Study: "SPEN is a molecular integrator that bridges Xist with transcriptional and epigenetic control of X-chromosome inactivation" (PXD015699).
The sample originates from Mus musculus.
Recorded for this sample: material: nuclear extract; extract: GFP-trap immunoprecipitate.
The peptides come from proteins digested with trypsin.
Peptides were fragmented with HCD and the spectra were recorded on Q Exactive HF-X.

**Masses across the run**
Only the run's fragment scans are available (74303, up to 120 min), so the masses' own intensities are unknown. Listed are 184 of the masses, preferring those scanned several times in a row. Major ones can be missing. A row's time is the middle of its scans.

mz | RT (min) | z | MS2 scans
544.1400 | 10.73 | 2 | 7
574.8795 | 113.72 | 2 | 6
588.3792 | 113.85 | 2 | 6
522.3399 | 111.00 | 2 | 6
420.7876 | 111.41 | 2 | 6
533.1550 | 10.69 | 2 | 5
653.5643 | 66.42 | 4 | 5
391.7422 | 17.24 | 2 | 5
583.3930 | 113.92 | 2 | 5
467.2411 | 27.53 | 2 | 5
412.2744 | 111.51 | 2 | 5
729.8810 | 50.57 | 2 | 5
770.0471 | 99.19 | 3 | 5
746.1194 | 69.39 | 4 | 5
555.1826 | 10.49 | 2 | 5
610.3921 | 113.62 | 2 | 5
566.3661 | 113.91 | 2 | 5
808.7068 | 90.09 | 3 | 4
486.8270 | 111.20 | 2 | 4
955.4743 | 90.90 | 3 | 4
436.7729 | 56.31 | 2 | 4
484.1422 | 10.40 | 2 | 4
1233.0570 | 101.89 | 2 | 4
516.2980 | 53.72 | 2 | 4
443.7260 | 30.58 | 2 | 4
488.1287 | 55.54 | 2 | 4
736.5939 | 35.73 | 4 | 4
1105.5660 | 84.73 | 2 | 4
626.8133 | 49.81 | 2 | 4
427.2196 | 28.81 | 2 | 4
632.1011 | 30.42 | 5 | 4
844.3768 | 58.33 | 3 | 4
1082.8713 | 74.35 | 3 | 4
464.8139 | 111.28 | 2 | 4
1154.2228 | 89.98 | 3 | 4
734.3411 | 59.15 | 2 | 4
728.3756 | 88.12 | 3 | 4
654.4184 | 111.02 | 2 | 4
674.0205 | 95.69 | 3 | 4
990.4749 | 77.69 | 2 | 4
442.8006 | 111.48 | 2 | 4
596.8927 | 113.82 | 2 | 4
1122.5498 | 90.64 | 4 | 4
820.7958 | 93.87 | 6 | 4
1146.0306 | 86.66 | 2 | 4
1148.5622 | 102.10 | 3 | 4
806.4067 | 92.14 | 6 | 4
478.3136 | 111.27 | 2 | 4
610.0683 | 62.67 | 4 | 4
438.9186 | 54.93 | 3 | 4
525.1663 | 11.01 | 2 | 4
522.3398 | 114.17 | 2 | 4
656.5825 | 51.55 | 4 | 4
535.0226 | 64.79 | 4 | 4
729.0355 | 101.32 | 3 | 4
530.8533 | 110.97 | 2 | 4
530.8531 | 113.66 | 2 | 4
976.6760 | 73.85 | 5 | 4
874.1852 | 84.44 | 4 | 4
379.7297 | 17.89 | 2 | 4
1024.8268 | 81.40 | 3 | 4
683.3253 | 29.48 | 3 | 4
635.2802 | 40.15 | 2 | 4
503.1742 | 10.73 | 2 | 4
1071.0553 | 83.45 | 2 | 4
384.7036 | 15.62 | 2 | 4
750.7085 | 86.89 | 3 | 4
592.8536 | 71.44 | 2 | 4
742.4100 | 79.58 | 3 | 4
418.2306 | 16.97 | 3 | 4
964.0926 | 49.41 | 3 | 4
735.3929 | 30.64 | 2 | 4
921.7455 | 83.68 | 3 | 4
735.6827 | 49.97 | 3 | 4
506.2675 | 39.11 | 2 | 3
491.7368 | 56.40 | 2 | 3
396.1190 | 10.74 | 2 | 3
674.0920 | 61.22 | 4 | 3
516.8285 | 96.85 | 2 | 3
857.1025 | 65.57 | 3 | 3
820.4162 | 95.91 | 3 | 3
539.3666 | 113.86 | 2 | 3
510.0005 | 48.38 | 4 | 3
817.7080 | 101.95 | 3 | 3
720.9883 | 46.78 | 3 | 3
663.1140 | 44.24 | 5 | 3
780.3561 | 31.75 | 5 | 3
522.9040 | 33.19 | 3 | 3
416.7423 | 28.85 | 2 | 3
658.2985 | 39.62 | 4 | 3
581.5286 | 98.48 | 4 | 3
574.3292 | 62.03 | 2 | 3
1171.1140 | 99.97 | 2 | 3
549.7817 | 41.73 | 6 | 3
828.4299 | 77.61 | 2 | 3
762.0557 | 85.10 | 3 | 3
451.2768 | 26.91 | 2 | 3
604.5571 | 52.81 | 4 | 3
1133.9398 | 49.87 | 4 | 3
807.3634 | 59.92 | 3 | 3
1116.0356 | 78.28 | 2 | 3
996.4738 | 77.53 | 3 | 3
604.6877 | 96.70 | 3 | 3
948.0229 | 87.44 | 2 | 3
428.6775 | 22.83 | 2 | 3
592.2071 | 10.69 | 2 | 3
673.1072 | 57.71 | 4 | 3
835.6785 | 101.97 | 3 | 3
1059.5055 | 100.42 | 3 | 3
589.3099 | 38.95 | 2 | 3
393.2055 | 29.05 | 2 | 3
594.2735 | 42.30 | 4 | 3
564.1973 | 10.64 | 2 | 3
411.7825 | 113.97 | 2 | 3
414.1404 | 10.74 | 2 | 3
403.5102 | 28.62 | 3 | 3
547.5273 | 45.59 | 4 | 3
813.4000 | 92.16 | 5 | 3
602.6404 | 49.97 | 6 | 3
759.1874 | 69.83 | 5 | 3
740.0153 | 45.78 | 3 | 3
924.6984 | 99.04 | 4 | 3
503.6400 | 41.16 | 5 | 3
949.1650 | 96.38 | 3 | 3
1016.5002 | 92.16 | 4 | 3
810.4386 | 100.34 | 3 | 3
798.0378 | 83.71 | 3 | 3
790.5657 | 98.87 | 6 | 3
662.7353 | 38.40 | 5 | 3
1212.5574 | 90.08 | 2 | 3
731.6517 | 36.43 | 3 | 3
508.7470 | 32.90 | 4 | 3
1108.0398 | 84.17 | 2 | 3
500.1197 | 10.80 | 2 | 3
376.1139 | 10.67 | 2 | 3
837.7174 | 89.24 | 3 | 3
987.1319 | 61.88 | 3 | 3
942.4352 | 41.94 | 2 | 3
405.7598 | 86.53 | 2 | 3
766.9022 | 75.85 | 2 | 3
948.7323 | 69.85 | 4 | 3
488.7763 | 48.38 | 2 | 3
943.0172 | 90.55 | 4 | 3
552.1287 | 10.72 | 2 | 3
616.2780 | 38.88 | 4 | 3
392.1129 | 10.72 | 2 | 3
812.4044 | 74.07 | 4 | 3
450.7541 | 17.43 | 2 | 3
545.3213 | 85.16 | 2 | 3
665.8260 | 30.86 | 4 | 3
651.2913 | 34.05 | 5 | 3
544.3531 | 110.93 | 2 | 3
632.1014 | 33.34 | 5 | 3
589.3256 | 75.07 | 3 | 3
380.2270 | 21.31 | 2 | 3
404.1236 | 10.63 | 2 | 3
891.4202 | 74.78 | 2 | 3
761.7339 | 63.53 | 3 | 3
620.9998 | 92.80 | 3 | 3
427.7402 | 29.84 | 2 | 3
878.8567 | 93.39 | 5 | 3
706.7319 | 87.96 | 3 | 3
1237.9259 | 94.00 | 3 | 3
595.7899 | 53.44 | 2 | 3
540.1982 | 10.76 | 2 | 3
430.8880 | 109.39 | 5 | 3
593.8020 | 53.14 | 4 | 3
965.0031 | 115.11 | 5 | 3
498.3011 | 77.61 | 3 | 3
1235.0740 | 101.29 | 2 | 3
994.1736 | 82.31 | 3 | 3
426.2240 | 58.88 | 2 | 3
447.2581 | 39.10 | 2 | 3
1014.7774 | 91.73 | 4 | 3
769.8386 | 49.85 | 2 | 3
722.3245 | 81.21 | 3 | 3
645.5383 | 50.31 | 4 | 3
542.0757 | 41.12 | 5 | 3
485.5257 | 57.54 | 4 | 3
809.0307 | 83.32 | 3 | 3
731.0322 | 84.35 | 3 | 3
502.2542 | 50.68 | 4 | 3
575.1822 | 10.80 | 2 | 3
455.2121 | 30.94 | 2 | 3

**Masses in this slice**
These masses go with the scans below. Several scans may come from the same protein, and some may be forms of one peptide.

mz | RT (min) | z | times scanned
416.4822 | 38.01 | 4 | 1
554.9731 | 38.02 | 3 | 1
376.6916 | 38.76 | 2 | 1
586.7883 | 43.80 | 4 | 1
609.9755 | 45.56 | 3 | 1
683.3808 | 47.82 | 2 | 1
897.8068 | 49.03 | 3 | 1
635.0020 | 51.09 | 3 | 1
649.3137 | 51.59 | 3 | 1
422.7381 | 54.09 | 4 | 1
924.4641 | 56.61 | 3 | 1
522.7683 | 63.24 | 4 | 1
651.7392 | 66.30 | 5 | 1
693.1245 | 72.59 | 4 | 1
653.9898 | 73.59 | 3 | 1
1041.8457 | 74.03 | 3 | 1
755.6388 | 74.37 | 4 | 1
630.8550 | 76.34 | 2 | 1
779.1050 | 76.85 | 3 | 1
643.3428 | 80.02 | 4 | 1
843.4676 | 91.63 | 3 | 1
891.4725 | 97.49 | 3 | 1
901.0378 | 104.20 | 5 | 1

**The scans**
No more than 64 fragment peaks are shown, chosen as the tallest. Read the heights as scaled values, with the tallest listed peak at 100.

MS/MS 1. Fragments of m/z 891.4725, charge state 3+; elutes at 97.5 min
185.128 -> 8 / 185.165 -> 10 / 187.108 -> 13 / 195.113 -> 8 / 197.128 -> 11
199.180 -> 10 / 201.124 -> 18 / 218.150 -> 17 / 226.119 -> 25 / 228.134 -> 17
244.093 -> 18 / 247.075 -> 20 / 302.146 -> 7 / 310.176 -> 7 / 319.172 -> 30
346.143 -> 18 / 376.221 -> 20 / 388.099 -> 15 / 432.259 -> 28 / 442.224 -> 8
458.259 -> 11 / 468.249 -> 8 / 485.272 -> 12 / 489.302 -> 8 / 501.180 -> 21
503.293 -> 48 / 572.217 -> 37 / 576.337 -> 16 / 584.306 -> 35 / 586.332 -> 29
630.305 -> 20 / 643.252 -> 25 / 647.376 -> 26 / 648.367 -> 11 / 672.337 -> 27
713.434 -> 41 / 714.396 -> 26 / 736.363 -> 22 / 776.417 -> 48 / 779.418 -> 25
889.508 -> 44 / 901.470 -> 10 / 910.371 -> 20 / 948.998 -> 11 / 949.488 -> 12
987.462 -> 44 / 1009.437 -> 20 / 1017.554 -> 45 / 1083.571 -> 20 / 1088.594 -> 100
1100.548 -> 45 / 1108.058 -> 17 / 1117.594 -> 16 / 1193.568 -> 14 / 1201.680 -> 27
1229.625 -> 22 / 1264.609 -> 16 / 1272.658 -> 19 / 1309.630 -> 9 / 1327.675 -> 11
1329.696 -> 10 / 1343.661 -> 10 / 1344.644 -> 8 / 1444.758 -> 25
Interpretation: KSLEGDLEDLKDQIAQLEASLSAAK
Estimated probability: 99%
Explained peaks: 218.150 [y(2)]; 376.221 [y(4)]; 489.302 [y(5)]; 576.337 [y(6)]; 647.376 [y(7)]; 776.417 [y(8)]; 889.508 [y(9)]; 1017.554 [y(10)]; 1088.594 [y(11)]; 1201.680 [y(12)]; 1444.758 [y(14)]; 1108.058 [y(21)^2]; 1272.658 [y(24)^2]; 458.259 [b(4)]; 630.305 [b(6)]; 987.462 [b(9)]; 1100.548 [b(10)]; 1343.661 [b(12)]; 672.337 [b(12)^2]; 736.363 [b(13)^2]; 948.998 [b(17)^2]; 201.124 [y(2)-17]; 185.128 [int. IA]; 244.093 [int. DQ]; 485.272 [int. LKDQ]

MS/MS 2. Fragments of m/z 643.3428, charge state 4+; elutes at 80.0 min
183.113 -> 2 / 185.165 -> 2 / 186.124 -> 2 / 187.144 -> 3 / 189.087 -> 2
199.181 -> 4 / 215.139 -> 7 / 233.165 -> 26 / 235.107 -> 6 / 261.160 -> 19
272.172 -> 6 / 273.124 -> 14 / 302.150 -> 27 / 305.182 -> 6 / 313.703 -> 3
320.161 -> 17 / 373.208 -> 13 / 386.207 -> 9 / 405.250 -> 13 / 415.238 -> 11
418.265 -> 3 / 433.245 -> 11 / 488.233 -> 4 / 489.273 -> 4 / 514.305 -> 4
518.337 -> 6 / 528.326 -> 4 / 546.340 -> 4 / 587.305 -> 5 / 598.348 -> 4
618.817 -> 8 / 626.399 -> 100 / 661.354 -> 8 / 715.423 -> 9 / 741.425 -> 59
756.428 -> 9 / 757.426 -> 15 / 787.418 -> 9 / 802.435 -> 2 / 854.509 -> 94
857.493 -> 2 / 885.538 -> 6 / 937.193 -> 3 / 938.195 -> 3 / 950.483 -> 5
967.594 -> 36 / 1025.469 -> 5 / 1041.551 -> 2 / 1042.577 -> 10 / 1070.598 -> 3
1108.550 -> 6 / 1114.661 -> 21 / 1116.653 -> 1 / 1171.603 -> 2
Interpretation: QNSKDIHTLAQLISAYSLVDPEK
Estimated probability: 90%
Explained peaks: 373.208 [y(3)]; 488.233 [y(4)]; 587.305 [y(5)]; 787.418 [y(7)]; 950.483 [y(8)]; 1108.550 [y(10)]; 618.817 [b(11)^2]; 802.435 [b(15)-17^2]; 302.150 [a(3)]

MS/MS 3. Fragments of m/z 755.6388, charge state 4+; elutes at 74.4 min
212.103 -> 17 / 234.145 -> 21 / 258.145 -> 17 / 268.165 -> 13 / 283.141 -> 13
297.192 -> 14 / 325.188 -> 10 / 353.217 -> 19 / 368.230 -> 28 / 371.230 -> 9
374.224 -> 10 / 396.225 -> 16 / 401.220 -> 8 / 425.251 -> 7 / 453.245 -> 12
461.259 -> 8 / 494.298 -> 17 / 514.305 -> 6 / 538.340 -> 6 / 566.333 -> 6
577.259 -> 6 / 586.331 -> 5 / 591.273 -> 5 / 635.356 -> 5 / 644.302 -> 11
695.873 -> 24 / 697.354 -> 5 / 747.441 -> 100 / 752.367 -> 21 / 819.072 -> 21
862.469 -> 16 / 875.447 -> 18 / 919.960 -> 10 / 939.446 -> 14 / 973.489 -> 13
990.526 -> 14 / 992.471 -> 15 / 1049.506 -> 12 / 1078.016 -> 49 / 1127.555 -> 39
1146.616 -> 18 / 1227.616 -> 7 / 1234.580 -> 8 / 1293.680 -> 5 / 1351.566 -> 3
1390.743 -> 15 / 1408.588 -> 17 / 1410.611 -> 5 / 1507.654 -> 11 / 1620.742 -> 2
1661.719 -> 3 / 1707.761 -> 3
Interpretation: AGGPLGLSIVGGSDHSSHPFGVQDPGVFISK
Estimated probability: 99%
Explained peaks: 234.145 [y(2)]; 494.298 [y(4)]; 747.441 [y(7)]; 374.224 [y(7)^2]; 862.469 [y(8)]; 990.526 [y(9)]; 1146.616 [y(11)]; 1293.680 [y(12)]; 1390.743 [y(13)]; 695.873 [y(13)^2]; 919.960 [y(17)^2]; 1049.506 [y(20)^2]; 1078.016 [y(21)^2]; 1127.555 [y(22)^2]; 1227.616 [y(24)^2]; 875.447 [y(26)^3]; 283.141 [b(4)]; 396.225 [b(5)]; 453.245 [b(6)]; 566.333 [b(7)]; 635.356 [b(8)-18]; 368.230 [a(5)]; 425.251 [a(6)]; 212.103 [int. GGP]; 258.145 [int. GLS]; 268.165 [int. GPL]; 325.188 [int. GGPL]; 371.230 [int. LGLS]; 401.220 [int. PFGV]; 514.305 [int. PGVFI]; 644.302 [int. PFGVQD]

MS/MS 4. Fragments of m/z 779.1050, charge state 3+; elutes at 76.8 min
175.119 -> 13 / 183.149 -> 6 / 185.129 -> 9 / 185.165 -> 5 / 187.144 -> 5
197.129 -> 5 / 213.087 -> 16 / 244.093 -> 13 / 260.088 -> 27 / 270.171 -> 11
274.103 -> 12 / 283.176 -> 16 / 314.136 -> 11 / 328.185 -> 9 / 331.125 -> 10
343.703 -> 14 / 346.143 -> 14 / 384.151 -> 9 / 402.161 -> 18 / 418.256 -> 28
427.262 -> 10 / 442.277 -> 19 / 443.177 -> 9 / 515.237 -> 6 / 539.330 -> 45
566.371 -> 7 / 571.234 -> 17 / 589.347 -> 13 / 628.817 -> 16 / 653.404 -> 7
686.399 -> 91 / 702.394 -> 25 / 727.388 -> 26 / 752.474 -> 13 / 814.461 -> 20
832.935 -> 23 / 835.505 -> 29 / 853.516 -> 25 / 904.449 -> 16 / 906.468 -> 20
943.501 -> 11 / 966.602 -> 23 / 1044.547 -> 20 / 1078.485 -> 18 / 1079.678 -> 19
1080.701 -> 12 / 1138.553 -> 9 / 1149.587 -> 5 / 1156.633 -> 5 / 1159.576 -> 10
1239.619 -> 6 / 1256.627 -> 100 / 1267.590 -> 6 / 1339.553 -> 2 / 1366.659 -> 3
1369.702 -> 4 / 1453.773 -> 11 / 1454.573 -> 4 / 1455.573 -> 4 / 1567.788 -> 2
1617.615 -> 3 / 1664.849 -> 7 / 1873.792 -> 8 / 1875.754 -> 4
Interpretation: GALKPVSVTLLPDTEQPPFLGR
Estimated probability: 98%
Explained peaks: 175.119 [y(1)]; 589.347 [y(5)]; 686.399 [y(6)]; 343.703 [y(6)^2]; 814.461 [y(7)]; 943.501 [y(8)]; 1044.547 [y(9)]; 1159.576 [y(10)]; 1256.627 [y(11)]; 628.817 [y(11)^2]; 1369.702 [y(12)]; 566.371 [b(6)]; 653.404 [b(7)]; 752.474 [b(8)]; 853.516 [b(9)]; 427.262 [b(9)^2]; 966.602 [b(10)]; 1079.678 [b(11)]; 835.505 [b(9)-18]; 418.256 [b(9)-18^2]; 185.129 [int. AL]; 197.129 [int. PV]; 213.087 [int. PD]; 314.136 [int. PDT]; 443.177 [int. PDTE]; 571.234 [int. PDTEQ]

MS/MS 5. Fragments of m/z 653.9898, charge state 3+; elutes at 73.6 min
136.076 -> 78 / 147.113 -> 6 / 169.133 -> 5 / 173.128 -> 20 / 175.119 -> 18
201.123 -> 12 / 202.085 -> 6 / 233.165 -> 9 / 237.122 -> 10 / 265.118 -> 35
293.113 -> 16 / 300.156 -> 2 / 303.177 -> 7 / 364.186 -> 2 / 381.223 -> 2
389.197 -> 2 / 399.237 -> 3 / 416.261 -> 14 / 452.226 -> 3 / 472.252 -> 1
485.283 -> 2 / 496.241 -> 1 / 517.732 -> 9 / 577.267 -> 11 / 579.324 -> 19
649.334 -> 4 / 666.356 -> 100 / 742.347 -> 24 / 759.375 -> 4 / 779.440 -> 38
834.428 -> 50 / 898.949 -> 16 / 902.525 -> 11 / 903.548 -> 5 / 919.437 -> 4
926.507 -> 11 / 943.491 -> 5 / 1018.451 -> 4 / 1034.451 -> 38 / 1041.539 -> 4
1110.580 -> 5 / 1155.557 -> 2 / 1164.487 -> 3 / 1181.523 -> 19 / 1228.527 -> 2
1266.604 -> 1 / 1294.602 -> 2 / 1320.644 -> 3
Interpretation: YEGGRELNDFISYLQR
Estimated probability: 99%
Explained peaks: 175.119 [y(1)]; 303.177 [y(2)]; 416.261 [y(3)]; 579.324 [y(4)]; 666.356 [y(5)]; 779.440 [y(6)]; 926.507 [y(7)]; 1041.539 [y(8)]; 834.428 [y(14)^2]; 898.949 [y(15)^2]; 293.113 [b(2)]; 1034.451 [b(9)]; 517.732 [b(9)^2]; 1181.523 [b(10)]; 1294.602 [b(11)]; 399.237 [y(3)-17]; 649.334 [y(5)-17]; 1164.487 [b(10)-17]; 265.118 [a(2)]; 1266.604 [a(11)]; 173.128 [int. IS-28]; 201.123 [int. IS]; 364.186 [int. ISY]; 136.076 [immonium Y]

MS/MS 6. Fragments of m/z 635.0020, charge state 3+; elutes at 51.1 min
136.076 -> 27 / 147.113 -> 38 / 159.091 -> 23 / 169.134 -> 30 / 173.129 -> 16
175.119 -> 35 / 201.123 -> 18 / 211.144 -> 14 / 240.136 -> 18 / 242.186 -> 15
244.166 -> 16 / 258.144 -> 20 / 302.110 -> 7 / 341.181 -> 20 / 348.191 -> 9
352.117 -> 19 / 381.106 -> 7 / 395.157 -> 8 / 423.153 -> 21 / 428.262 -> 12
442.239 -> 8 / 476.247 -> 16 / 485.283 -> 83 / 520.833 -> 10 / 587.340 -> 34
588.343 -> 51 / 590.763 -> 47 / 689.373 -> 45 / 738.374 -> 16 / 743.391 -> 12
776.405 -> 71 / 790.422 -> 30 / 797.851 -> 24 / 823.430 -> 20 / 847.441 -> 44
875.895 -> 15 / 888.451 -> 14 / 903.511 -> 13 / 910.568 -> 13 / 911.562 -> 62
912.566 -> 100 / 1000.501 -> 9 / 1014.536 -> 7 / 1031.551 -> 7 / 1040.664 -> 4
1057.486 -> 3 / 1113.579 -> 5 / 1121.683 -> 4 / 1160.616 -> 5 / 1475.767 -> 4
Interpretation: KEAVSDLEQLWKQNSK
Estimated probability: 99%
Explained peaks: 147.113 [y(1)]; 348.191 [y(3)]; 476.247 [y(4)]; 790.422 [y(6)]; 903.511 [y(7)]; 1031.551 [y(8)]; 1160.616 [y(9)]; 1475.767 [y(12)]; 738.374 [y(12)^2]; 823.430 [y(14)^2]; 258.144 [b(2)]; 743.391 [b(7)]; 1000.501 [b(9)]; 1113.579 [b(10)]; 1014.536 [y(8)-17]; 240.136 [b(2)-18]; 428.262 [int. LWK]; 159.091 [immonium W]

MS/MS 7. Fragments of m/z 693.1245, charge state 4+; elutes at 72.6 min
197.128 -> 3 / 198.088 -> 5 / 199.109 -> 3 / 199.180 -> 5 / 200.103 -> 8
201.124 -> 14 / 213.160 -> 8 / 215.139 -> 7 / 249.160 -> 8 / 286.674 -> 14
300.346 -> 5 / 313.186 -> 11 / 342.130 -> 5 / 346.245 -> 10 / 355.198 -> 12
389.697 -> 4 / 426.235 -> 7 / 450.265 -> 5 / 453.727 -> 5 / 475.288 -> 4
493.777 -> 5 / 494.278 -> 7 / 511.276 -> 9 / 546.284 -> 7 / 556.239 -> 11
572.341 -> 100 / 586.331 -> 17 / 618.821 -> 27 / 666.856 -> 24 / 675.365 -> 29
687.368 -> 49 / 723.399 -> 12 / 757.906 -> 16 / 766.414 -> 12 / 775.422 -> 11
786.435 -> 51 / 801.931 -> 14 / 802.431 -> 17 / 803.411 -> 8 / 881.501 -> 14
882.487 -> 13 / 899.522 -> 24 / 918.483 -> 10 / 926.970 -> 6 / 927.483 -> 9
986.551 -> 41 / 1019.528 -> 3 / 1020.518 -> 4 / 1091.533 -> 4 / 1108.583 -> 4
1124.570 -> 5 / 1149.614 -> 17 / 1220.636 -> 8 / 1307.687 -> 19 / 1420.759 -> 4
Relative to scan 2, this peptide measures about 199.13 Da heavier. Recurring here: that scan's b(11)^2. Shifted by that mass: that scan's y(3) to 572.341 (y(5) here), y(4) to 687.368 (y(6) here), y(5) to 786.435 (y(7) here), y(7) to 986.551 (y(9) here), y(8) to 1149.614 (y(10) here).
Interpretation: QNSKDIHTLAQLISAYSLVDPEKAK
Estimated probability: 99%
Explained peaks: 346.245 [y(3)]; 475.288 [y(4)]; 572.341 [y(5)]; 286.674 [y(5)^2]; 687.368 [y(6)]; 786.435 [y(7)]; 899.522 [y(8)]; 450.265 [y(8)^2]; 986.551 [y(9)]; 493.777 [y(9)^2]; 1149.614 [y(10)]; 1307.687 [y(12)]; 1420.759 [y(13)]; 1108.583 [b(10)]; 618.821 [b(11)^2]; 675.365 [b(12)^2]; 775.422 [b(14)^2]; 201.124 [y(2)-17]; 881.501 [y(8)-18]; 882.487 [y(8)-17]; 556.239 [b(5)-17]; 453.727 [b(8)-18^2]; 1019.528 [b(9)-18]; 1020.518 [b(9)-17]; 546.284 [b(10)-17^2]; 666.856 [b(12)-17^2]; 723.399 [b(13)-17^2]; 766.414 [b(14)-18^2]; 801.931 [b(15)-18^2]; 802.431 [b(15)-17^2]; 927.483 [b(17)-17^2]; 197.128 [int. TL-18]; 200.103 [int. AQ]; 213.160 [int. LV]; 215.139 [int. TL]; 313.186 [int. LAQ]; 342.130 [int. DPE]; 355.198 [int. PEK]; 426.235 [int. PEKA]

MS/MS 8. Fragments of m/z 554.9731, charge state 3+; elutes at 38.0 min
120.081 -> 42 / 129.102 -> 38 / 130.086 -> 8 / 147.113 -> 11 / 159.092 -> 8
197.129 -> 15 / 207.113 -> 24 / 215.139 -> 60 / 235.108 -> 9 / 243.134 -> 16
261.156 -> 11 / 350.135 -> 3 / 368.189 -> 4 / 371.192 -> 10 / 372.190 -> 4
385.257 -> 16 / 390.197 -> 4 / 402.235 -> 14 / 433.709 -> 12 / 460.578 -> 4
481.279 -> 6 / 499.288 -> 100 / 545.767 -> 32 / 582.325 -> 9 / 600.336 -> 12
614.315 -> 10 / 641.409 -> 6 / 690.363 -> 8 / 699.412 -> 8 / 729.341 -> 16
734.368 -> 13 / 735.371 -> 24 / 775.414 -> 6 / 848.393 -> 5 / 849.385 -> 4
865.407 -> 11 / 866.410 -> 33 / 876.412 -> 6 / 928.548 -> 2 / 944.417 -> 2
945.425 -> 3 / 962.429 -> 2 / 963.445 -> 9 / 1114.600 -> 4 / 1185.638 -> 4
Interpretation: IGIGHAGEWTQKPLR
Estimated probability: 90%
Explained peaks: 385.257 [y(3)]; 641.409 [y(5)]; 1114.600 [y(9)]; 1185.638 [y(10)]; 690.363 [y(12)^2]; 460.578 [y(12)^3]; 775.414 [y(14)^2]; 735.371 [b(8)]; 368.189 [b(8)^2]; 159.092 [immonium W]
Apparently also in the isolation window: LKGEATVSFDDPPSAK, charge 3, m/z 554.62; its peaks: 147.113 [y(1)]; 402.235 [y(4)]; 499.288 [b(5)]; 600.336 [b(6)]; 614.315 [y(6)]; 729.341 [y(7)]; 876.412 [y(8)]; 963.445 [y(9)]

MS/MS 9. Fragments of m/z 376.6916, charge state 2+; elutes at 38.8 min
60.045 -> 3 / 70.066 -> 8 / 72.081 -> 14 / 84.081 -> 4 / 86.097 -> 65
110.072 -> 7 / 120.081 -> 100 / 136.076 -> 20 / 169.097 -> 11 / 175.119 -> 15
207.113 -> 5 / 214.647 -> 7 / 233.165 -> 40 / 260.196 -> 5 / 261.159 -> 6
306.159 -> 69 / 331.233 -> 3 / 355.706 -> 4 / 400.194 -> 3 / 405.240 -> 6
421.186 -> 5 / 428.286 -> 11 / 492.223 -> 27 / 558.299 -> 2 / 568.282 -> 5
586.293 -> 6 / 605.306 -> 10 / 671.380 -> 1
Interpretation: AFCVANK
Estimated probability: 70%
Explained peaks: 261.159 [y(2)]; 421.186 [b(4)]; 492.223 [b(5)]; 72.081 [immonium V]; 84.081 [immonium K-17]; 120.081 [immonium F]

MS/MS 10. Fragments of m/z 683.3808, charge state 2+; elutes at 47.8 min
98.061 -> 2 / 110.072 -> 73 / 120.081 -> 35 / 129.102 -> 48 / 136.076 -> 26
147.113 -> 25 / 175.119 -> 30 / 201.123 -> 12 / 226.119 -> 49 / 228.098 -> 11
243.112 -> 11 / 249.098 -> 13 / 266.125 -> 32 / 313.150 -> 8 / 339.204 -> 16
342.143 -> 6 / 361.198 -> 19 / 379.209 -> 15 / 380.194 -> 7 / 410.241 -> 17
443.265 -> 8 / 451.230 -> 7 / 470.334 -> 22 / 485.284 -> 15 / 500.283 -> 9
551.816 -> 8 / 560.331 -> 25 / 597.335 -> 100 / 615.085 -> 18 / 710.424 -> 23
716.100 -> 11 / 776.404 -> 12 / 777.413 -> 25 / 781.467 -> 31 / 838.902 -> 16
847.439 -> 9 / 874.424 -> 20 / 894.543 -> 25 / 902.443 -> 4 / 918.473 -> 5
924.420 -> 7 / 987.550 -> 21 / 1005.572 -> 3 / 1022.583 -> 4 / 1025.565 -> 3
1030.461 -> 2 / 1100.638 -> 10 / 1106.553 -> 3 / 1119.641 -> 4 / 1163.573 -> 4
Interpretation: HQLPLPYEQLK
Estimated probability: 90%
Explained peaks: 147.113 [y(1)]; 777.413 [y(6)]; 987.550 [y(8)]; 1100.638 [y(9)]; 266.125 [b(2)]; 379.209 [b(3)]; 1106.553 [b(9)]; 129.102 [y(1)-18]; 249.098 [b(2)-17]; 361.198 [b(3)-18]; 339.204 [int. QLP]; 110.072 [immonium H]; 136.076 [immonium Y]
Apparently also in the isolation window: ASSPQLALPGPQAK, charge 2, m/z 682.88; its peaks: 500.283 [y(5)]; 597.335 [y(6)]; 710.424 [y(7)]; 894.543 [y(9)]

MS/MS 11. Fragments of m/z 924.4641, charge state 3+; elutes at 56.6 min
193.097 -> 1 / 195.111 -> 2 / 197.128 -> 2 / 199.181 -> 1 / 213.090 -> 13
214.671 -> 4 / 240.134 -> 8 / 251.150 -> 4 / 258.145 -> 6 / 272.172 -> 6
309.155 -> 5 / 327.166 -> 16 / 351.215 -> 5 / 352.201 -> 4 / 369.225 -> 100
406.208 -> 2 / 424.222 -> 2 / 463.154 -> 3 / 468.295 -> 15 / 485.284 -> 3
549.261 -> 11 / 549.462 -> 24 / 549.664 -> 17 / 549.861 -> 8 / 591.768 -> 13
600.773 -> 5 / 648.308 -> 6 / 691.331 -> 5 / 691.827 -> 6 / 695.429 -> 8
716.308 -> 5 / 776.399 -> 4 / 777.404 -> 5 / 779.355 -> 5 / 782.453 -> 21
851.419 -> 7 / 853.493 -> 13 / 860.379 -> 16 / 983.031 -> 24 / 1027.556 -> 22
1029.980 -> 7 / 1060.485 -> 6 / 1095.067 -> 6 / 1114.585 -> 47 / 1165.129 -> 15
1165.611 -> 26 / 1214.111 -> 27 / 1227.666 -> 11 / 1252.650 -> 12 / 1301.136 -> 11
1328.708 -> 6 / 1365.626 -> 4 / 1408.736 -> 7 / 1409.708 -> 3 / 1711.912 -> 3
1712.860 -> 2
Interpretation: AVSSPPTS[+79.9663]PRPGSAATISSSASNIVPPR
Estimated probability: 90%
Next best: AVSSPPT[+79.9663]SPRPGSAATISSSASNIVPPR, 5%
Localization is not certain.
Explained peaks for the leading candidate: 272.172 [y(2)]; 369.225 [y(3)]; 468.295 [y(4)]; 695.429 [y(6)]; 782.453 [y(7)]; 853.493 [y(8)]; 1027.556 [y(10)]; 1114.585 [y(11)]; 1227.666 [y(12)]; 1328.708 [y(13)]; 1711.912 [y(18)]; 983.031 [y(20)^2]; 1214.111 [y(24)^2]; 1301.136 [y(26)^2]; 258.145 [b(3)]; 1060.485 [b(10)]; 351.215 [y(3)-18]; 352.201 [y(3)-17]; 1165.129 [y(24)-98^2]; 240.134 [b(3)-18]; 327.166 [b(4)-18]; 424.222 [b(5)-18]; 1029.980 [b(22)-18^2]; 197.128 [int. VP]

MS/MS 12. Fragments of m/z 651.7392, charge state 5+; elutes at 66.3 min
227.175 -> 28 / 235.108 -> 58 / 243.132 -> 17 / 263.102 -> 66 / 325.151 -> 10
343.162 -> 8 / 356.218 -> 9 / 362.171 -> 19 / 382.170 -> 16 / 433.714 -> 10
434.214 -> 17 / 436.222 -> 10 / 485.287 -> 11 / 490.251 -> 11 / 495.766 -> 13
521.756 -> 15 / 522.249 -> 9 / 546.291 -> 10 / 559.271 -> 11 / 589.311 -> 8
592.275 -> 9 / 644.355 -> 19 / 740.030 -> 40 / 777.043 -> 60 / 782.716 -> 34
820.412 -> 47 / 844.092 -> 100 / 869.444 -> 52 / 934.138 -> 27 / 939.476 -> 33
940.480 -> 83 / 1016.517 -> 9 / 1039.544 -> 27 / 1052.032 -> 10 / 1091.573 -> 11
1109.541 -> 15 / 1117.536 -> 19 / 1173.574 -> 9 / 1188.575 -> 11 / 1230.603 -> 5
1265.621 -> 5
Interpretation: LLEVNGVALQDAEHHEAVEALRGAGAAVQMR
Estimated probability: 90%
Explained peaks: 434.214 [y(3)]; 589.311 [y(17)^3]; 1016.517 [y(19)^2]; 1052.032 [y(20)^2]; 1109.541 [y(21)^2]; 740.030 [y(21)^3]; 1173.574 [y(22)^2]; 782.716 [y(22)^3]; 820.412 [y(23)^3]; 1265.621 [y(24)^2]; 844.092 [y(24)^3]; 934.138 [y(27)^3]; 227.175 [b(2)]; 356.218 [b(3)]; 243.132 [int. LE]; 325.151 [int. EVN-18]; 343.162 [int. EVN]

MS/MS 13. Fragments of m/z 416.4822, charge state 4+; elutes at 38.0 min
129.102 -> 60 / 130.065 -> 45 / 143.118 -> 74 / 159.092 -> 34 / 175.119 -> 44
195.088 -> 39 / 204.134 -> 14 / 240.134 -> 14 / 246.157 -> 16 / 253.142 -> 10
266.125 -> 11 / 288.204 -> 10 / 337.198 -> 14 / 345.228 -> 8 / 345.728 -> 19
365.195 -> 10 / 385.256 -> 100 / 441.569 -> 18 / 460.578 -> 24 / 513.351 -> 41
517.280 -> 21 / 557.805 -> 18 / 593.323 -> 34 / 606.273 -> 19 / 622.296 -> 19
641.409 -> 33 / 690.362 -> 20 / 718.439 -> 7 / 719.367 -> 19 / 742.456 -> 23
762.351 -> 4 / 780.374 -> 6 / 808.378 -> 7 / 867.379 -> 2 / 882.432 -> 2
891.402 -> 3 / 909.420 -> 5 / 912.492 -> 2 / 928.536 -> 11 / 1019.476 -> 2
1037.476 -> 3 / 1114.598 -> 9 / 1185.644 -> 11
The same neutral mass as scan 8, in a different charge state and at about the same time. The peaks in common include that scan's y(3), y(5), y(9), y(10), y(12)^2 and y(12)^3.
Interpretation: IGIGHAGEWTQKPLR
Estimated probability: 99%
Explained peaks: 175.119 [y(1)]; 288.204 [y(2)]; 385.256 [y(3)]; 513.351 [y(4)]; 641.409 [y(5)]; 742.456 [y(6)]; 928.536 [y(7)]; 1114.598 [y(9)]; 557.805 [y(9)^2]; 1185.644 [y(10)]; 593.323 [y(10)^2]; 441.569 [y(11)^3]; 690.362 [y(12)^2]; 460.578 [y(12)^3]; 517.280 [y(14)^3]; 143.118 [a(2)]; 195.088 [int. GH]; 266.125 [int. GHA]; 365.195 [int. GIGH]; 159.092 [immonium W]

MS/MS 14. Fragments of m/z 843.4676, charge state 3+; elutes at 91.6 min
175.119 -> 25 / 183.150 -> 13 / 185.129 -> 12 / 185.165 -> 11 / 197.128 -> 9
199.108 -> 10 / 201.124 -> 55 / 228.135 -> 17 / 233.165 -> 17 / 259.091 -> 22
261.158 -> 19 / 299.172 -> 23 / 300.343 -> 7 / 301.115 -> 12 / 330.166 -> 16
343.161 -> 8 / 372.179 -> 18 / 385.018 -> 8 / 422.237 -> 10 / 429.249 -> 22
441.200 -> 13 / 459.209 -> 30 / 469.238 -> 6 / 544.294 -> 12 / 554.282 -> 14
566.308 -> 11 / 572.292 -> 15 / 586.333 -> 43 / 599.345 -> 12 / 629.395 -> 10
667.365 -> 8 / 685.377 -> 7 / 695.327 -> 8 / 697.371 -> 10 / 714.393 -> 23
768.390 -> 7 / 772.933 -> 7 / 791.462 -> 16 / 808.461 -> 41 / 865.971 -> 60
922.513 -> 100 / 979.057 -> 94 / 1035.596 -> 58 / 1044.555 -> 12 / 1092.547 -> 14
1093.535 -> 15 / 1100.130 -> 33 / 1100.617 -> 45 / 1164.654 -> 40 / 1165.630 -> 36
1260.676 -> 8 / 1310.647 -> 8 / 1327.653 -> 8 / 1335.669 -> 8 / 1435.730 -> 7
Interpretation: SLEELLLDANQLRELPKPFFR
Estimated probability: 99%
Explained peaks: 175.119 [y(1)]; 566.308 [y(4)]; 791.462 [y(6)]; 772.933 [y(12)^2]; 808.461 [y(13)^2]; 865.971 [y(14)^2]; 922.513 [y(15)^2]; 979.057 [y(16)^2]; 1035.596 [y(17)^2]; 1100.130 [y(18)^2]; 201.124 [b(2)]; 330.166 [b(3)]; 459.209 [b(4)]; 572.292 [b(5)]; 685.377 [b(6)]; 441.200 [b(4)-18]; 554.282 [b(5)-18]; 667.365 [b(6)-18]; 259.091 [int. EE]; 301.115 [int. DAN]; 372.179 [int. LEE]

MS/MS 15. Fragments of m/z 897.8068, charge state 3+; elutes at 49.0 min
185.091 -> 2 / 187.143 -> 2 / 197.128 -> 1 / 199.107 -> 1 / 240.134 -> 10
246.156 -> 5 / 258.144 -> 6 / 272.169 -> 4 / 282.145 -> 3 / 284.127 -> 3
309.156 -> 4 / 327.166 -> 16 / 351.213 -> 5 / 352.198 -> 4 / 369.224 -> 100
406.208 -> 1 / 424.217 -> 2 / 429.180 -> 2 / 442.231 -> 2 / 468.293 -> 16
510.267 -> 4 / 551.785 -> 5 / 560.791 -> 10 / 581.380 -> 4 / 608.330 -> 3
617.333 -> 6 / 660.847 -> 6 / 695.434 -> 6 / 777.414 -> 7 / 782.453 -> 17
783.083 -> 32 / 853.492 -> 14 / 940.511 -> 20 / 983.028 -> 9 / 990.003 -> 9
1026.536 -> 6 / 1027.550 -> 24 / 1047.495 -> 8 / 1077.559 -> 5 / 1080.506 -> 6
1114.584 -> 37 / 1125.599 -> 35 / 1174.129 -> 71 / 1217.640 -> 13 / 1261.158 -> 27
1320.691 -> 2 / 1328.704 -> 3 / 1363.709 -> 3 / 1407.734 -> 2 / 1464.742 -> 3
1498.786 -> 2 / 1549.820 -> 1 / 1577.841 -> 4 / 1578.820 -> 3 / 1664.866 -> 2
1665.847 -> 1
Compared with scan 11, the neutral mass is about 79.97 Da lighter. Recurring here: scan 11's y(3), y(4), y(7), y(8), y(10), y(11), y(13) and y(20)^2. Shifted by that mass, divided by the ion's charge: that scan's y(24)^2 to 1174.129, y(26)^2 to 1261.158.
Interpretation: AVSSPPTSPRPGSAATISSSASNIVPPR
Estimated probability: 99%
Explained peaks: 272.169 [y(2)]; 369.224 [y(3)]; 468.293 [y(4)]; 581.380 [y(5)]; 782.453 [y(7)]; 853.492 [y(8)]; 940.511 [y(9)]; 1027.550 [y(10)]; 1114.584 [y(11)]; 1328.704 [y(13)]; 983.028 [y(20)^2]; 1026.536 [y(21)^2]; 1125.599 [y(23)^2]; 1174.129 [y(24)^2]; 1217.640 [y(25)^2]; 1261.158 [y(26)^2]; 258.144 [b(3)]; 442.231 [b(5)]; 1077.559 [b(11)]; 1363.709 [b(15)]; 1464.742 [b(16)]; 1577.841 [b(17)]; 1664.866 [b(18)]; 351.213 [y(3)-18]; 352.198 [y(3)-17]; 240.134 [b(3)-18]; 327.166 [b(4)-18]; 424.217 [b(5)-18]; 990.003 [b(22)-18^2]; 1047.495 [b(23)-17^2]; 185.091 [int. SP]; 197.128 [int. VP]; 199.107 [int. PT]; 282.145 [int. SPP]

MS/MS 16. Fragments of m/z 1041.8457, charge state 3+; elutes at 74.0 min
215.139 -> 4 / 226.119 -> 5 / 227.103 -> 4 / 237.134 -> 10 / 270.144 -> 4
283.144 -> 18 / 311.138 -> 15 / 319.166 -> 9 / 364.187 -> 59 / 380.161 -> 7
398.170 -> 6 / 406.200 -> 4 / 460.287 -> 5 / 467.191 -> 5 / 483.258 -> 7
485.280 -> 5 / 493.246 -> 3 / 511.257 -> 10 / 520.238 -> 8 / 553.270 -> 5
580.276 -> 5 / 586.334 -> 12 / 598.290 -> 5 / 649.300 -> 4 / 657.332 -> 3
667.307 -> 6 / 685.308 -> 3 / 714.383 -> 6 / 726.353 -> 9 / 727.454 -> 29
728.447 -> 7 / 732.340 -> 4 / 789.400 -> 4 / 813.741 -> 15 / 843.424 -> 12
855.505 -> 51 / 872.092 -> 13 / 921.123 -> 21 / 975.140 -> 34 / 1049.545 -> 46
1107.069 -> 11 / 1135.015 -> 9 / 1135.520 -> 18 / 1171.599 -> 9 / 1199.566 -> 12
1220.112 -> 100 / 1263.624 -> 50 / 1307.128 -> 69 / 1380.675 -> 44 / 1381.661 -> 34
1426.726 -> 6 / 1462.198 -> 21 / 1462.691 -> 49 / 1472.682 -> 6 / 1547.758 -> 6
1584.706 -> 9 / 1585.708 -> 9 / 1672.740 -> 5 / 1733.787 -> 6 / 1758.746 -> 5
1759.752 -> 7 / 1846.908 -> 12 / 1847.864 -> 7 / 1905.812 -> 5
Interpretation: SIYFSSPEDHSGRLGPEFFDQPAVTLAR
Estimated probability: 90%
Explained peaks: 460.287 [y(4)]; 727.454 [y(7)]; 855.505 [y(8)]; 1547.758 [y(14)]; 1049.545 [y(19)^2]; 1107.069 [y(20)^2]; 1171.599 [y(21)^2]; 1220.112 [y(22)^2]; 1263.624 [y(23)^2]; 1307.128 [y(24)^2]; 1380.675 [y(25)^2]; 1462.198 [y(26)^2]; 975.140 [y(26)^3]; 364.187 [b(3)]; 511.257 [b(4)]; 598.290 [b(5)]; 685.308 [b(6)]; 732.340 [b(13)^2]; 1135.015 [b(20)^2]; 493.246 [b(4)-18]; 580.276 [b(5)-18]; 667.307 [b(6)-18]; 483.258 [a(4)]; 215.139 [int. TL]; 226.119 [int. QP]; 227.103 [int. PE]; 283.144 [int. YF-28]; 311.138 [int. YF]; 380.161 [int. YFS-18]; 398.170 [int. YFS]; 1135.520 [b(20)^2 13C]; 1462.691 [y(26)^2 13C]

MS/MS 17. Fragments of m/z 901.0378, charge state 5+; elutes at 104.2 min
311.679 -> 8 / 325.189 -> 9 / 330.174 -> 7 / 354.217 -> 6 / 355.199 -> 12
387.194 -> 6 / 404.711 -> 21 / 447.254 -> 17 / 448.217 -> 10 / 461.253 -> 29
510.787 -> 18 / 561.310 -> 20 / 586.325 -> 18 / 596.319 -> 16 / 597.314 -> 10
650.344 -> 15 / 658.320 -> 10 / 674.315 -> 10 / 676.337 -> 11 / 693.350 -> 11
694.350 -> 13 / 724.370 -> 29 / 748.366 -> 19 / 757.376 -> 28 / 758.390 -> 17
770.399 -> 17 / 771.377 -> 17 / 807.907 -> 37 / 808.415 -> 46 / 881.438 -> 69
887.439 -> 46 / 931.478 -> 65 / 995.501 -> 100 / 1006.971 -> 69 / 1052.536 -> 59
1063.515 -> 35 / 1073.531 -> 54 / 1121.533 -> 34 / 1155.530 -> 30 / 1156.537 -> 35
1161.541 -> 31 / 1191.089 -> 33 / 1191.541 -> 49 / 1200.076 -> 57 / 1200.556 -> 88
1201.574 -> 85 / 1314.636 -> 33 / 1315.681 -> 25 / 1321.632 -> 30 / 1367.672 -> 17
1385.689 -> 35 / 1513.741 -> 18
Interpretation: HKPGMVSALVTMYSHEEDIDSAIEVFTQAIQWYQSHQPK
Estimated probability: 99%
Explained peaks: 596.319 [y(5)]; 724.370 [y(6)]; 887.439 [y(7)]; 1073.531 [y(8)]; 1201.574 [y(9)]; 1314.636 [y(10)]; 1385.689 [y(11)]; 693.350 [y(11)^2]; 1513.741 [y(12)]; 757.376 [y(12)^2]; 807.907 [y(13)^2]; 881.438 [y(14)^2]; 995.501 [y(16)^2]; 650.344 [b(6)]; 808.415 [b(8)]; 404.711 [b(8)^2]; 461.253 [b(9)^2]; 510.787 [b(10)^2]; 561.310 [b(11)^2]; 1006.971 [b(18)^2]; 1063.515 [b(19)^2]; 1200.076 [b(22)^2]; 354.217 [y(3)-18]; 355.199 [y(3)-17]; 1367.672 [y(11)-18]; 748.366 [y(12)-18^2]; 1155.530 [b(21)-18^2]; 1191.541 [b(22)-17^2]; 448.217 [int. FTQA]

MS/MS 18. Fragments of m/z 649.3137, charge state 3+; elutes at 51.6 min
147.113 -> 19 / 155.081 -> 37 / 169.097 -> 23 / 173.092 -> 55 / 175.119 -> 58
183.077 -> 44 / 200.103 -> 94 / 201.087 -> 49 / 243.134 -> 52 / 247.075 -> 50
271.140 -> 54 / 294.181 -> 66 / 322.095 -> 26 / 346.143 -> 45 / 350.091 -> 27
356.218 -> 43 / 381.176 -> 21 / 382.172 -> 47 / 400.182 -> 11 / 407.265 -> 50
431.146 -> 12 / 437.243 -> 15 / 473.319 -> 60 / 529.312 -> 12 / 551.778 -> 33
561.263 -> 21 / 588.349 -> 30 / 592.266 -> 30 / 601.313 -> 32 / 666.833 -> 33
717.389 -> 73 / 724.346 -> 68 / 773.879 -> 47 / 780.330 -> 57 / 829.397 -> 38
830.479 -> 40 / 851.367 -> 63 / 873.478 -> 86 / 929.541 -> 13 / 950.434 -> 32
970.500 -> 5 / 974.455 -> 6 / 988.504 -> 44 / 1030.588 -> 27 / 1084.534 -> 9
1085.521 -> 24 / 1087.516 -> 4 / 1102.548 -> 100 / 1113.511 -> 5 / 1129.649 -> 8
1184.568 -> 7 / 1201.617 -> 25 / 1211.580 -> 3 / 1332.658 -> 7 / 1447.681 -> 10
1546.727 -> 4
Interpretation: EAAQVDMVNDGVEDLRGK
Estimated probability: 99%
Explained peaks: 147.113 [y(1)]; 473.319 [y(4)]; 588.349 [y(5)]; 717.389 [y(6)]; 873.478 [y(8)]; 437.243 [y(8)^2]; 988.504 [y(9)]; 1102.548 [y(10)]; 551.778 [y(10)^2]; 1201.617 [y(11)]; 601.313 [y(11)^2]; 1332.658 [y(12)]; 666.833 [y(12)^2]; 1447.681 [y(13)]; 724.346 [y(13)^2]; 773.879 [y(14)^2]; 201.087 [b(2)]; 400.182 [b(4)]; 970.500 [y(9)-18]; 1084.534 [y(10)-18]; 1085.521 [y(10)-17]; 829.397 [y(15)-17^2]; 183.077 [b(2)-18]; 382.172 [b(4)-18]; 173.092 [a(2)]; 200.103 [int. AQ]; 247.075 [int. DM]; 271.140 [int. AAQ]; 346.143 [int. VDM]

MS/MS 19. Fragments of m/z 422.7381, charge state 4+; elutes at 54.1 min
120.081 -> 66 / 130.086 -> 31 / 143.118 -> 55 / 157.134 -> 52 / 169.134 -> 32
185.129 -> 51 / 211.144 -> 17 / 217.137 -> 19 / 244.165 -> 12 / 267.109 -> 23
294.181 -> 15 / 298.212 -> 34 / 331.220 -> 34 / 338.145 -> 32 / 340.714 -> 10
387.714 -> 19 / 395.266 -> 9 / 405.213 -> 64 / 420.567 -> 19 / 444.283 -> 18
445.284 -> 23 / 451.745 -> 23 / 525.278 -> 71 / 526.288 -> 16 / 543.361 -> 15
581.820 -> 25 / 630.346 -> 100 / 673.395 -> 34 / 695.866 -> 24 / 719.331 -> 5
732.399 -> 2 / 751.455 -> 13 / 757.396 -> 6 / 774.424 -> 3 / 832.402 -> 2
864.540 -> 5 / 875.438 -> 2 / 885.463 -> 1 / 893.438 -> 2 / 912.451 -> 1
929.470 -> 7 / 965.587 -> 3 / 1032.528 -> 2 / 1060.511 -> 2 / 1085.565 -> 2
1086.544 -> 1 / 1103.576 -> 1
Interpretation: IALMPLFQAEKDRR
Estimated probability: 99%
Explained peaks: 331.220 [y(2)]; 774.424 [y(6)]; 387.714 [y(6)^2]; 451.745 [y(7)^2]; 525.278 [y(8)^2]; 581.820 [y(9)^2]; 630.346 [y(10)^2]; 420.567 [y(10)^3]; 695.866 [y(11)^2]; 185.129 [b(2)]; 298.212 [b(3)]; 757.396 [y(6)-17]; 1032.528 [y(8)-17]; 157.134 [a(2)]; 211.144 [int. PL]; 120.081 [immonium F]
Apparently also in the isolation window: TTVTLAHLLAAR, charge 3, m/z 422.92; its peaks: 543.361 [y(5)]; 751.455 [y(7)]; 864.540 [y(8)]; 965.587 [y(9)]

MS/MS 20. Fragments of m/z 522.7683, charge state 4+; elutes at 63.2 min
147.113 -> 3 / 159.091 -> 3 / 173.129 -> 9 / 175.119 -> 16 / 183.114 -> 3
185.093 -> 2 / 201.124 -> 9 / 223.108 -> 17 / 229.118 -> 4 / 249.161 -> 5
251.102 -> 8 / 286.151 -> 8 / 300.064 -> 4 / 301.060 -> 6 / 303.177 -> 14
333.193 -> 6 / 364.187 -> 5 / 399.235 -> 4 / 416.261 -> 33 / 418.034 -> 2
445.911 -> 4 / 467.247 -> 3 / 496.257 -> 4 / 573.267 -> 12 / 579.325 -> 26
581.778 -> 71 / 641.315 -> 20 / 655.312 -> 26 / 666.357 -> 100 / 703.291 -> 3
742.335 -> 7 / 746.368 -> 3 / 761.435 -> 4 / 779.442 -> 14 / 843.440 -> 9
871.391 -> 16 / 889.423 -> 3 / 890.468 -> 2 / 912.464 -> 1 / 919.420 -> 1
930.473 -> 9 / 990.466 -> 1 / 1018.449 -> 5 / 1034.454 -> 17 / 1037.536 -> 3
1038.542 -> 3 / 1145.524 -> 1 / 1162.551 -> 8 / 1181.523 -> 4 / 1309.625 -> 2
Against scan 5, the neutral mass is about 128.10 Da heavier. The peaks in common include that scan's y(1), y(2), y(3), y(4), y(5) and y(6). Shifted by that mass, divided by the ion's charge: scan 5's b(9) to 1162.551 (b(10) here), b(9)^2 to 581.778 (b(10)^2 here), b(10) to 1309.625 (b(11) here).
Interpretation: KYEGGRELNDFISYLQR
Estimated probability: 99%
Explained peaks: 175.119 [y(1)]; 303.177 [y(2)]; 416.261 [y(3)]; 579.325 [y(4)]; 666.357 [y(5)]; 779.442 [y(6)]; 467.247 [b(8)^2]; 1162.551 [b(10)]; 581.778 [b(10)^2]; 1309.625 [b(11)]; 655.312 [b(11)^2]; 286.151 [y(2)-17]; 399.235 [y(3)-17]; 761.435 [y(6)-18]; 1145.524 [b(10)-17]; 573.267 [b(10)-17^2]; 746.368 [b(13)-18^2]; 173.129 [int. IS-28]; 183.114 [int. IS-18]; 201.124 [int. IS]; 223.108 [int. SY-28]; 251.102 [int. SY]; 364.187 [int. ISY]

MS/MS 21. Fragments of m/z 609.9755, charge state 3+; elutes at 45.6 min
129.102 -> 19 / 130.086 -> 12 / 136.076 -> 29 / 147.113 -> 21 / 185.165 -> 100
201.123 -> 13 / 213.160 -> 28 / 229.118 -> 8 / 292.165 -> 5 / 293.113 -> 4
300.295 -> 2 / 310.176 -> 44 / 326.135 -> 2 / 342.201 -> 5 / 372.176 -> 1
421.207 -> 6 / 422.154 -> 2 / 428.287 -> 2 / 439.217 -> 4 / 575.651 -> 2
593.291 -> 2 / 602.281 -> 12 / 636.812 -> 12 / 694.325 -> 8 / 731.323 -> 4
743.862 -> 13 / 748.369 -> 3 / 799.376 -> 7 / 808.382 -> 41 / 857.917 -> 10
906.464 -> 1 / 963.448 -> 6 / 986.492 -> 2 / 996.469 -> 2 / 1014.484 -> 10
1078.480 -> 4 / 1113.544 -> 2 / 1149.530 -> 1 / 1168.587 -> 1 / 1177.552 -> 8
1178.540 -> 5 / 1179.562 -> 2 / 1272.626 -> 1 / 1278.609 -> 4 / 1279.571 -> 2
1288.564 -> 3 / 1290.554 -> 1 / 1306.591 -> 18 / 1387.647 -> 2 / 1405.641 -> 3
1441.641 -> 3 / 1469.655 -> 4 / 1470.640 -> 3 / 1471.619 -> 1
Interpretation: LVEVDSGRQIEYEYK
Estimated probability: 99%
Explained peaks: 147.113 [y(1)]; 310.176 [y(2)]; 439.217 [y(3)]; 602.281 [y(4)]; 731.323 [y(5)]; 1272.626 [y(10)]; 636.812 [y(10)^2]; 1387.647 [y(11)]; 694.325 [y(11)^2]; 743.862 [y(12)^2]; 808.382 [y(13)^2]; 857.917 [y(14)^2]; 213.160 [b(2)]; 342.201 [b(3)]; 129.102 [y(1)-18]; 130.086 [y(1)-17]; 292.165 [y(2)-18]; 421.207 [y(3)-18]; 799.376 [y(13)-18^2]; 185.165 [a(2)]; 201.123 [int. VE-28]; 229.118 [int. VE]; 293.113 [int. EY]; 422.154 [int. EYE]; 136.076 [immonium Y]

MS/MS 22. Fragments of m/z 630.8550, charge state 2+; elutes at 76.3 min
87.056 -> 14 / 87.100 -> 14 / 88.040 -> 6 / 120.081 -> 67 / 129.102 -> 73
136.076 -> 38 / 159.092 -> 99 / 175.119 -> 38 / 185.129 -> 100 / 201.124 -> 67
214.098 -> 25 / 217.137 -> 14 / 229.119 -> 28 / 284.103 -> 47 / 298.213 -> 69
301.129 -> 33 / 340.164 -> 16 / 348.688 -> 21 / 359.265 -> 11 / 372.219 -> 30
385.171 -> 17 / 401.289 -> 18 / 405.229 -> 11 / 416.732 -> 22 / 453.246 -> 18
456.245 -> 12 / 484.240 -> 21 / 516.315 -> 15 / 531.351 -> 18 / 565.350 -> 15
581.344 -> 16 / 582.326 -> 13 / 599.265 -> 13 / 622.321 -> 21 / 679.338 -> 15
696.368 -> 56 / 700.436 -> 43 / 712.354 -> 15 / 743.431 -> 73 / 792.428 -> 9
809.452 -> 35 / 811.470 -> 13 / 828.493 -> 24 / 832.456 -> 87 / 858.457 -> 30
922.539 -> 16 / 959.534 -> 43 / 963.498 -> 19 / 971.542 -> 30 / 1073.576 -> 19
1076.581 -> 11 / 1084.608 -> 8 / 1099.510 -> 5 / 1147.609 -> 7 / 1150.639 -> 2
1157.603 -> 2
Compared with scan 19, this peptide measures about 427.23 Da lighter. Shared peaks include scan 19's b(2) and b(3). Moved by the same mass, divided by the ion's charge: scan 19's y(10)^2 to 416.732 (y(7)^2 here).
Interpretation: IALMPLFQAEK
Estimated probability: 99%
Explained peaks: 622.321 [y(5)]; 832.456 [y(7)]; 416.732 [y(7)^2]; 963.498 [y(8)]; 1076.581 [y(9)]; 1147.609 [y(10)]; 185.129 [b(2)]; 298.213 [b(3)]; 129.102 [y(1)-18]; 120.081 [immonium F]
Apparently also in the isolation window: DIKPQNLLLDPDTAVLK, charge 3, m/z 631.69; its peaks: 229.119 [b(2)]; 359.265 [y(3)]; 531.351 [y(5)]; 582.326 [b(5)]; 696.368 [b(6)]; 743.431 [y(7)]; 809.452 [b(7)]; 858.457 [y(8)]; 922.539 [b(8)]; 971.542 [y(9)]

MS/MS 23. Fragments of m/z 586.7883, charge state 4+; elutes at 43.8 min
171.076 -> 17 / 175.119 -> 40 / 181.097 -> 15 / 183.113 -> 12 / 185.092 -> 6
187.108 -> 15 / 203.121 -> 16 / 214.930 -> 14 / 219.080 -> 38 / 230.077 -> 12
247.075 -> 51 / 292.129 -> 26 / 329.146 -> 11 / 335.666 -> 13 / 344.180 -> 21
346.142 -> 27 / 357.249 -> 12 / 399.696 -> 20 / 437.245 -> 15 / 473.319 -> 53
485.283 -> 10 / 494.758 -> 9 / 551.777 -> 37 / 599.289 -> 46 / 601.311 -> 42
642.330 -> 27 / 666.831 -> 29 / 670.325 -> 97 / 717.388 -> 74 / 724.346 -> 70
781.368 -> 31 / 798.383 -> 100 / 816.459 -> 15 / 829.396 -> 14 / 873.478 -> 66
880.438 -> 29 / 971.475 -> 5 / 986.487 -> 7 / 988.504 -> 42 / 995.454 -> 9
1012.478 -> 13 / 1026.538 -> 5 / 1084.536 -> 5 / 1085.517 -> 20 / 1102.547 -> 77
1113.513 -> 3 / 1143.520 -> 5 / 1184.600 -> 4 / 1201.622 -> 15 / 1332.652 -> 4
Compared with scan 18, the neutral mass is about 398.20 Da heavier. Recurring here: scan 18's y(9), y(10), y(10)^2, y(11), y(11)^2, y(12), y(12)^2 and y(13)^2. Shifted by that mass: scan 18's b(2) to 599.289 (b(5) here), b(4) to 798.383 (b(7) here).
Interpretation: NQREAAQVDMVNDGVEDLRGK
Estimated probability: 99%
Explained peaks: 473.319 [y(4)]; 717.388 [y(6)]; 816.459 [y(7)]; 873.478 [y(8)]; 437.245 [y(8)^2]; 988.504 [y(9)]; 494.758 [y(9)^2]; 1102.547 [y(10)]; 551.777 [y(10)^2]; 1201.622 [y(11)]; 601.311 [y(11)^2]; 1332.652 [y(12)]; 666.831 [y(12)^2]; 724.346 [y(13)^2]; 599.289 [b(5)]; 670.325 [b(6)]; 335.666 [b(6)^2]; 798.383 [b(7)]; 399.696 [b(7)^2]; 1012.478 [b(9)]; 1143.520 [b(10)]; 187.108 [y(2)-17]; 971.475 [y(9)-17]; 1084.536 [y(10)-18]; 1085.517 [y(10)-17]; 829.396 [y(15)-17^2]; 995.454 [b(9)-17]; 642.330 [a(6)]; 219.080 [int. DM-28]; 230.077 [int. ND]; 247.075 [int. DM]; 329.146 [int. VND]; 346.142 [int. VDM]

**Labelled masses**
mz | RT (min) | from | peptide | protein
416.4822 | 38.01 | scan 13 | IGIGHAGEWTQKPLR | Mpg
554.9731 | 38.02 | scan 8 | IGIGHAGEWTQKPLR | Mpg
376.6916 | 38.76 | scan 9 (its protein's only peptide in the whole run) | AFCVANK (uncertain) | Acap2, if the peptide is right (rests on one peptide)
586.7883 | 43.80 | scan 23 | NQREAAQVDMVNDGVEDLRGK | Gstp2
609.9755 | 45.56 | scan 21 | LVEVDSGRQIEYEYK | Lmnb1
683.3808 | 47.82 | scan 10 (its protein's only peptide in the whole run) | HQLPLPYEQLK | Mad2l1bp (rests on one peptide)
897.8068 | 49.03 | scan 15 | AVSSPPTSPRPGSAATISSSASNIVPPR | Srp72
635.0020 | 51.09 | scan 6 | KEAVSDLEQLWKQNSK | Srp72
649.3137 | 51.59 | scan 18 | EAAQVDMVNDGVEDLRGK | Gstp2
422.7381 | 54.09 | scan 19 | IALMPLFQAEKDRR | Ndufa13
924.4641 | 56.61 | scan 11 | AVSSPPTS[+79.9663]PRPGSAATISSSASNIVPPR (site uncertain) | Srp72
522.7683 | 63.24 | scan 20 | KYEGGRELNDFISYLQR | Pdia3
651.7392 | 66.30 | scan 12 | LLEVNGVALQDAEHHEAVEALRGAGAAVQMR | Scrib
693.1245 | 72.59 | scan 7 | QNSKDIHTLAQLISAYSLVDPEKAK | Srp72
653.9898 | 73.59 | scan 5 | YEGGRELNDFISYLQR | Pdia3
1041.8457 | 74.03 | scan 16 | SIYFSSPEDHSGRLGPEFFDQPAVTLAR | Mpg
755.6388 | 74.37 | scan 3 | AGGPLGLSIVGGSDHSSHPFGVQDPGVFISK | Scrib
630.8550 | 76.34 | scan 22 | IALMPLFQAEK | Ndufa13
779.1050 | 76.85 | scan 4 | GALKPVSVTLLPDTEQPPFLGR | Mpg
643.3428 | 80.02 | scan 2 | QNSKDIHTLAQLISAYSLVDPEK | Srp72
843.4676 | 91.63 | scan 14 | SLEELLLDANQLRELPKPFFR | Scrib
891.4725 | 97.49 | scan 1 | KSLEGDLEDLKDQIAQLEASLSAAK | Lmnb1
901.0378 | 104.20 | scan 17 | HKPGMVSALVTMYSHEEDIDSAIEVFTQAIQWYQSHQPK | Srp72

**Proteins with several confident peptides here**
- Scans 1 and 21: 2 peptides of Lamin-B1 (Lmnb1, P14733). These scans cover residues 158-182 and 228-242 of its 588 residues.
- Scans 2, 6, 7, 11, 15 and 17: 5 peptides of Signal recognition particle subunit SRP72 (Srp72, F8VQC1). These scans cover residues 404-442, 464-500 and 618-645 of its 671 residues.
- Scans 3, 12 and 14: 3 peptides of Protein scribble homolog (Scrib, Q80U72). These scans cover residues 37-57, 766-796 and 996-1026 of its 1665 residues.
- Scans 4, 8, 13 and 16: 3 peptides of DNA-3-methyladenine glycosylase (Mpg, Q04841). These scans cover residues 13-34, 93-120 and 283-297 of its 333 residues.
- Scans 5 and 20: 2 peptides of Protein disulfide-isomerase A3 (Pdia3, P27773). These scans cover residues 466-482 of its 505 residues.
- Scans 18 and 23: 2 peptides of Glutathione S-transferase P 2 (Gstp2, P46425). These scans cover residues 83-103 of its 210 residues.
- Scans 19 and 22: 2 peptides of NADH dehydrogenase [ubiquinone] 1 alpha subcomplex subunit 13 (Ndufa13, Q9ERS2). These scans cover residues 69-82 of its 144 residues.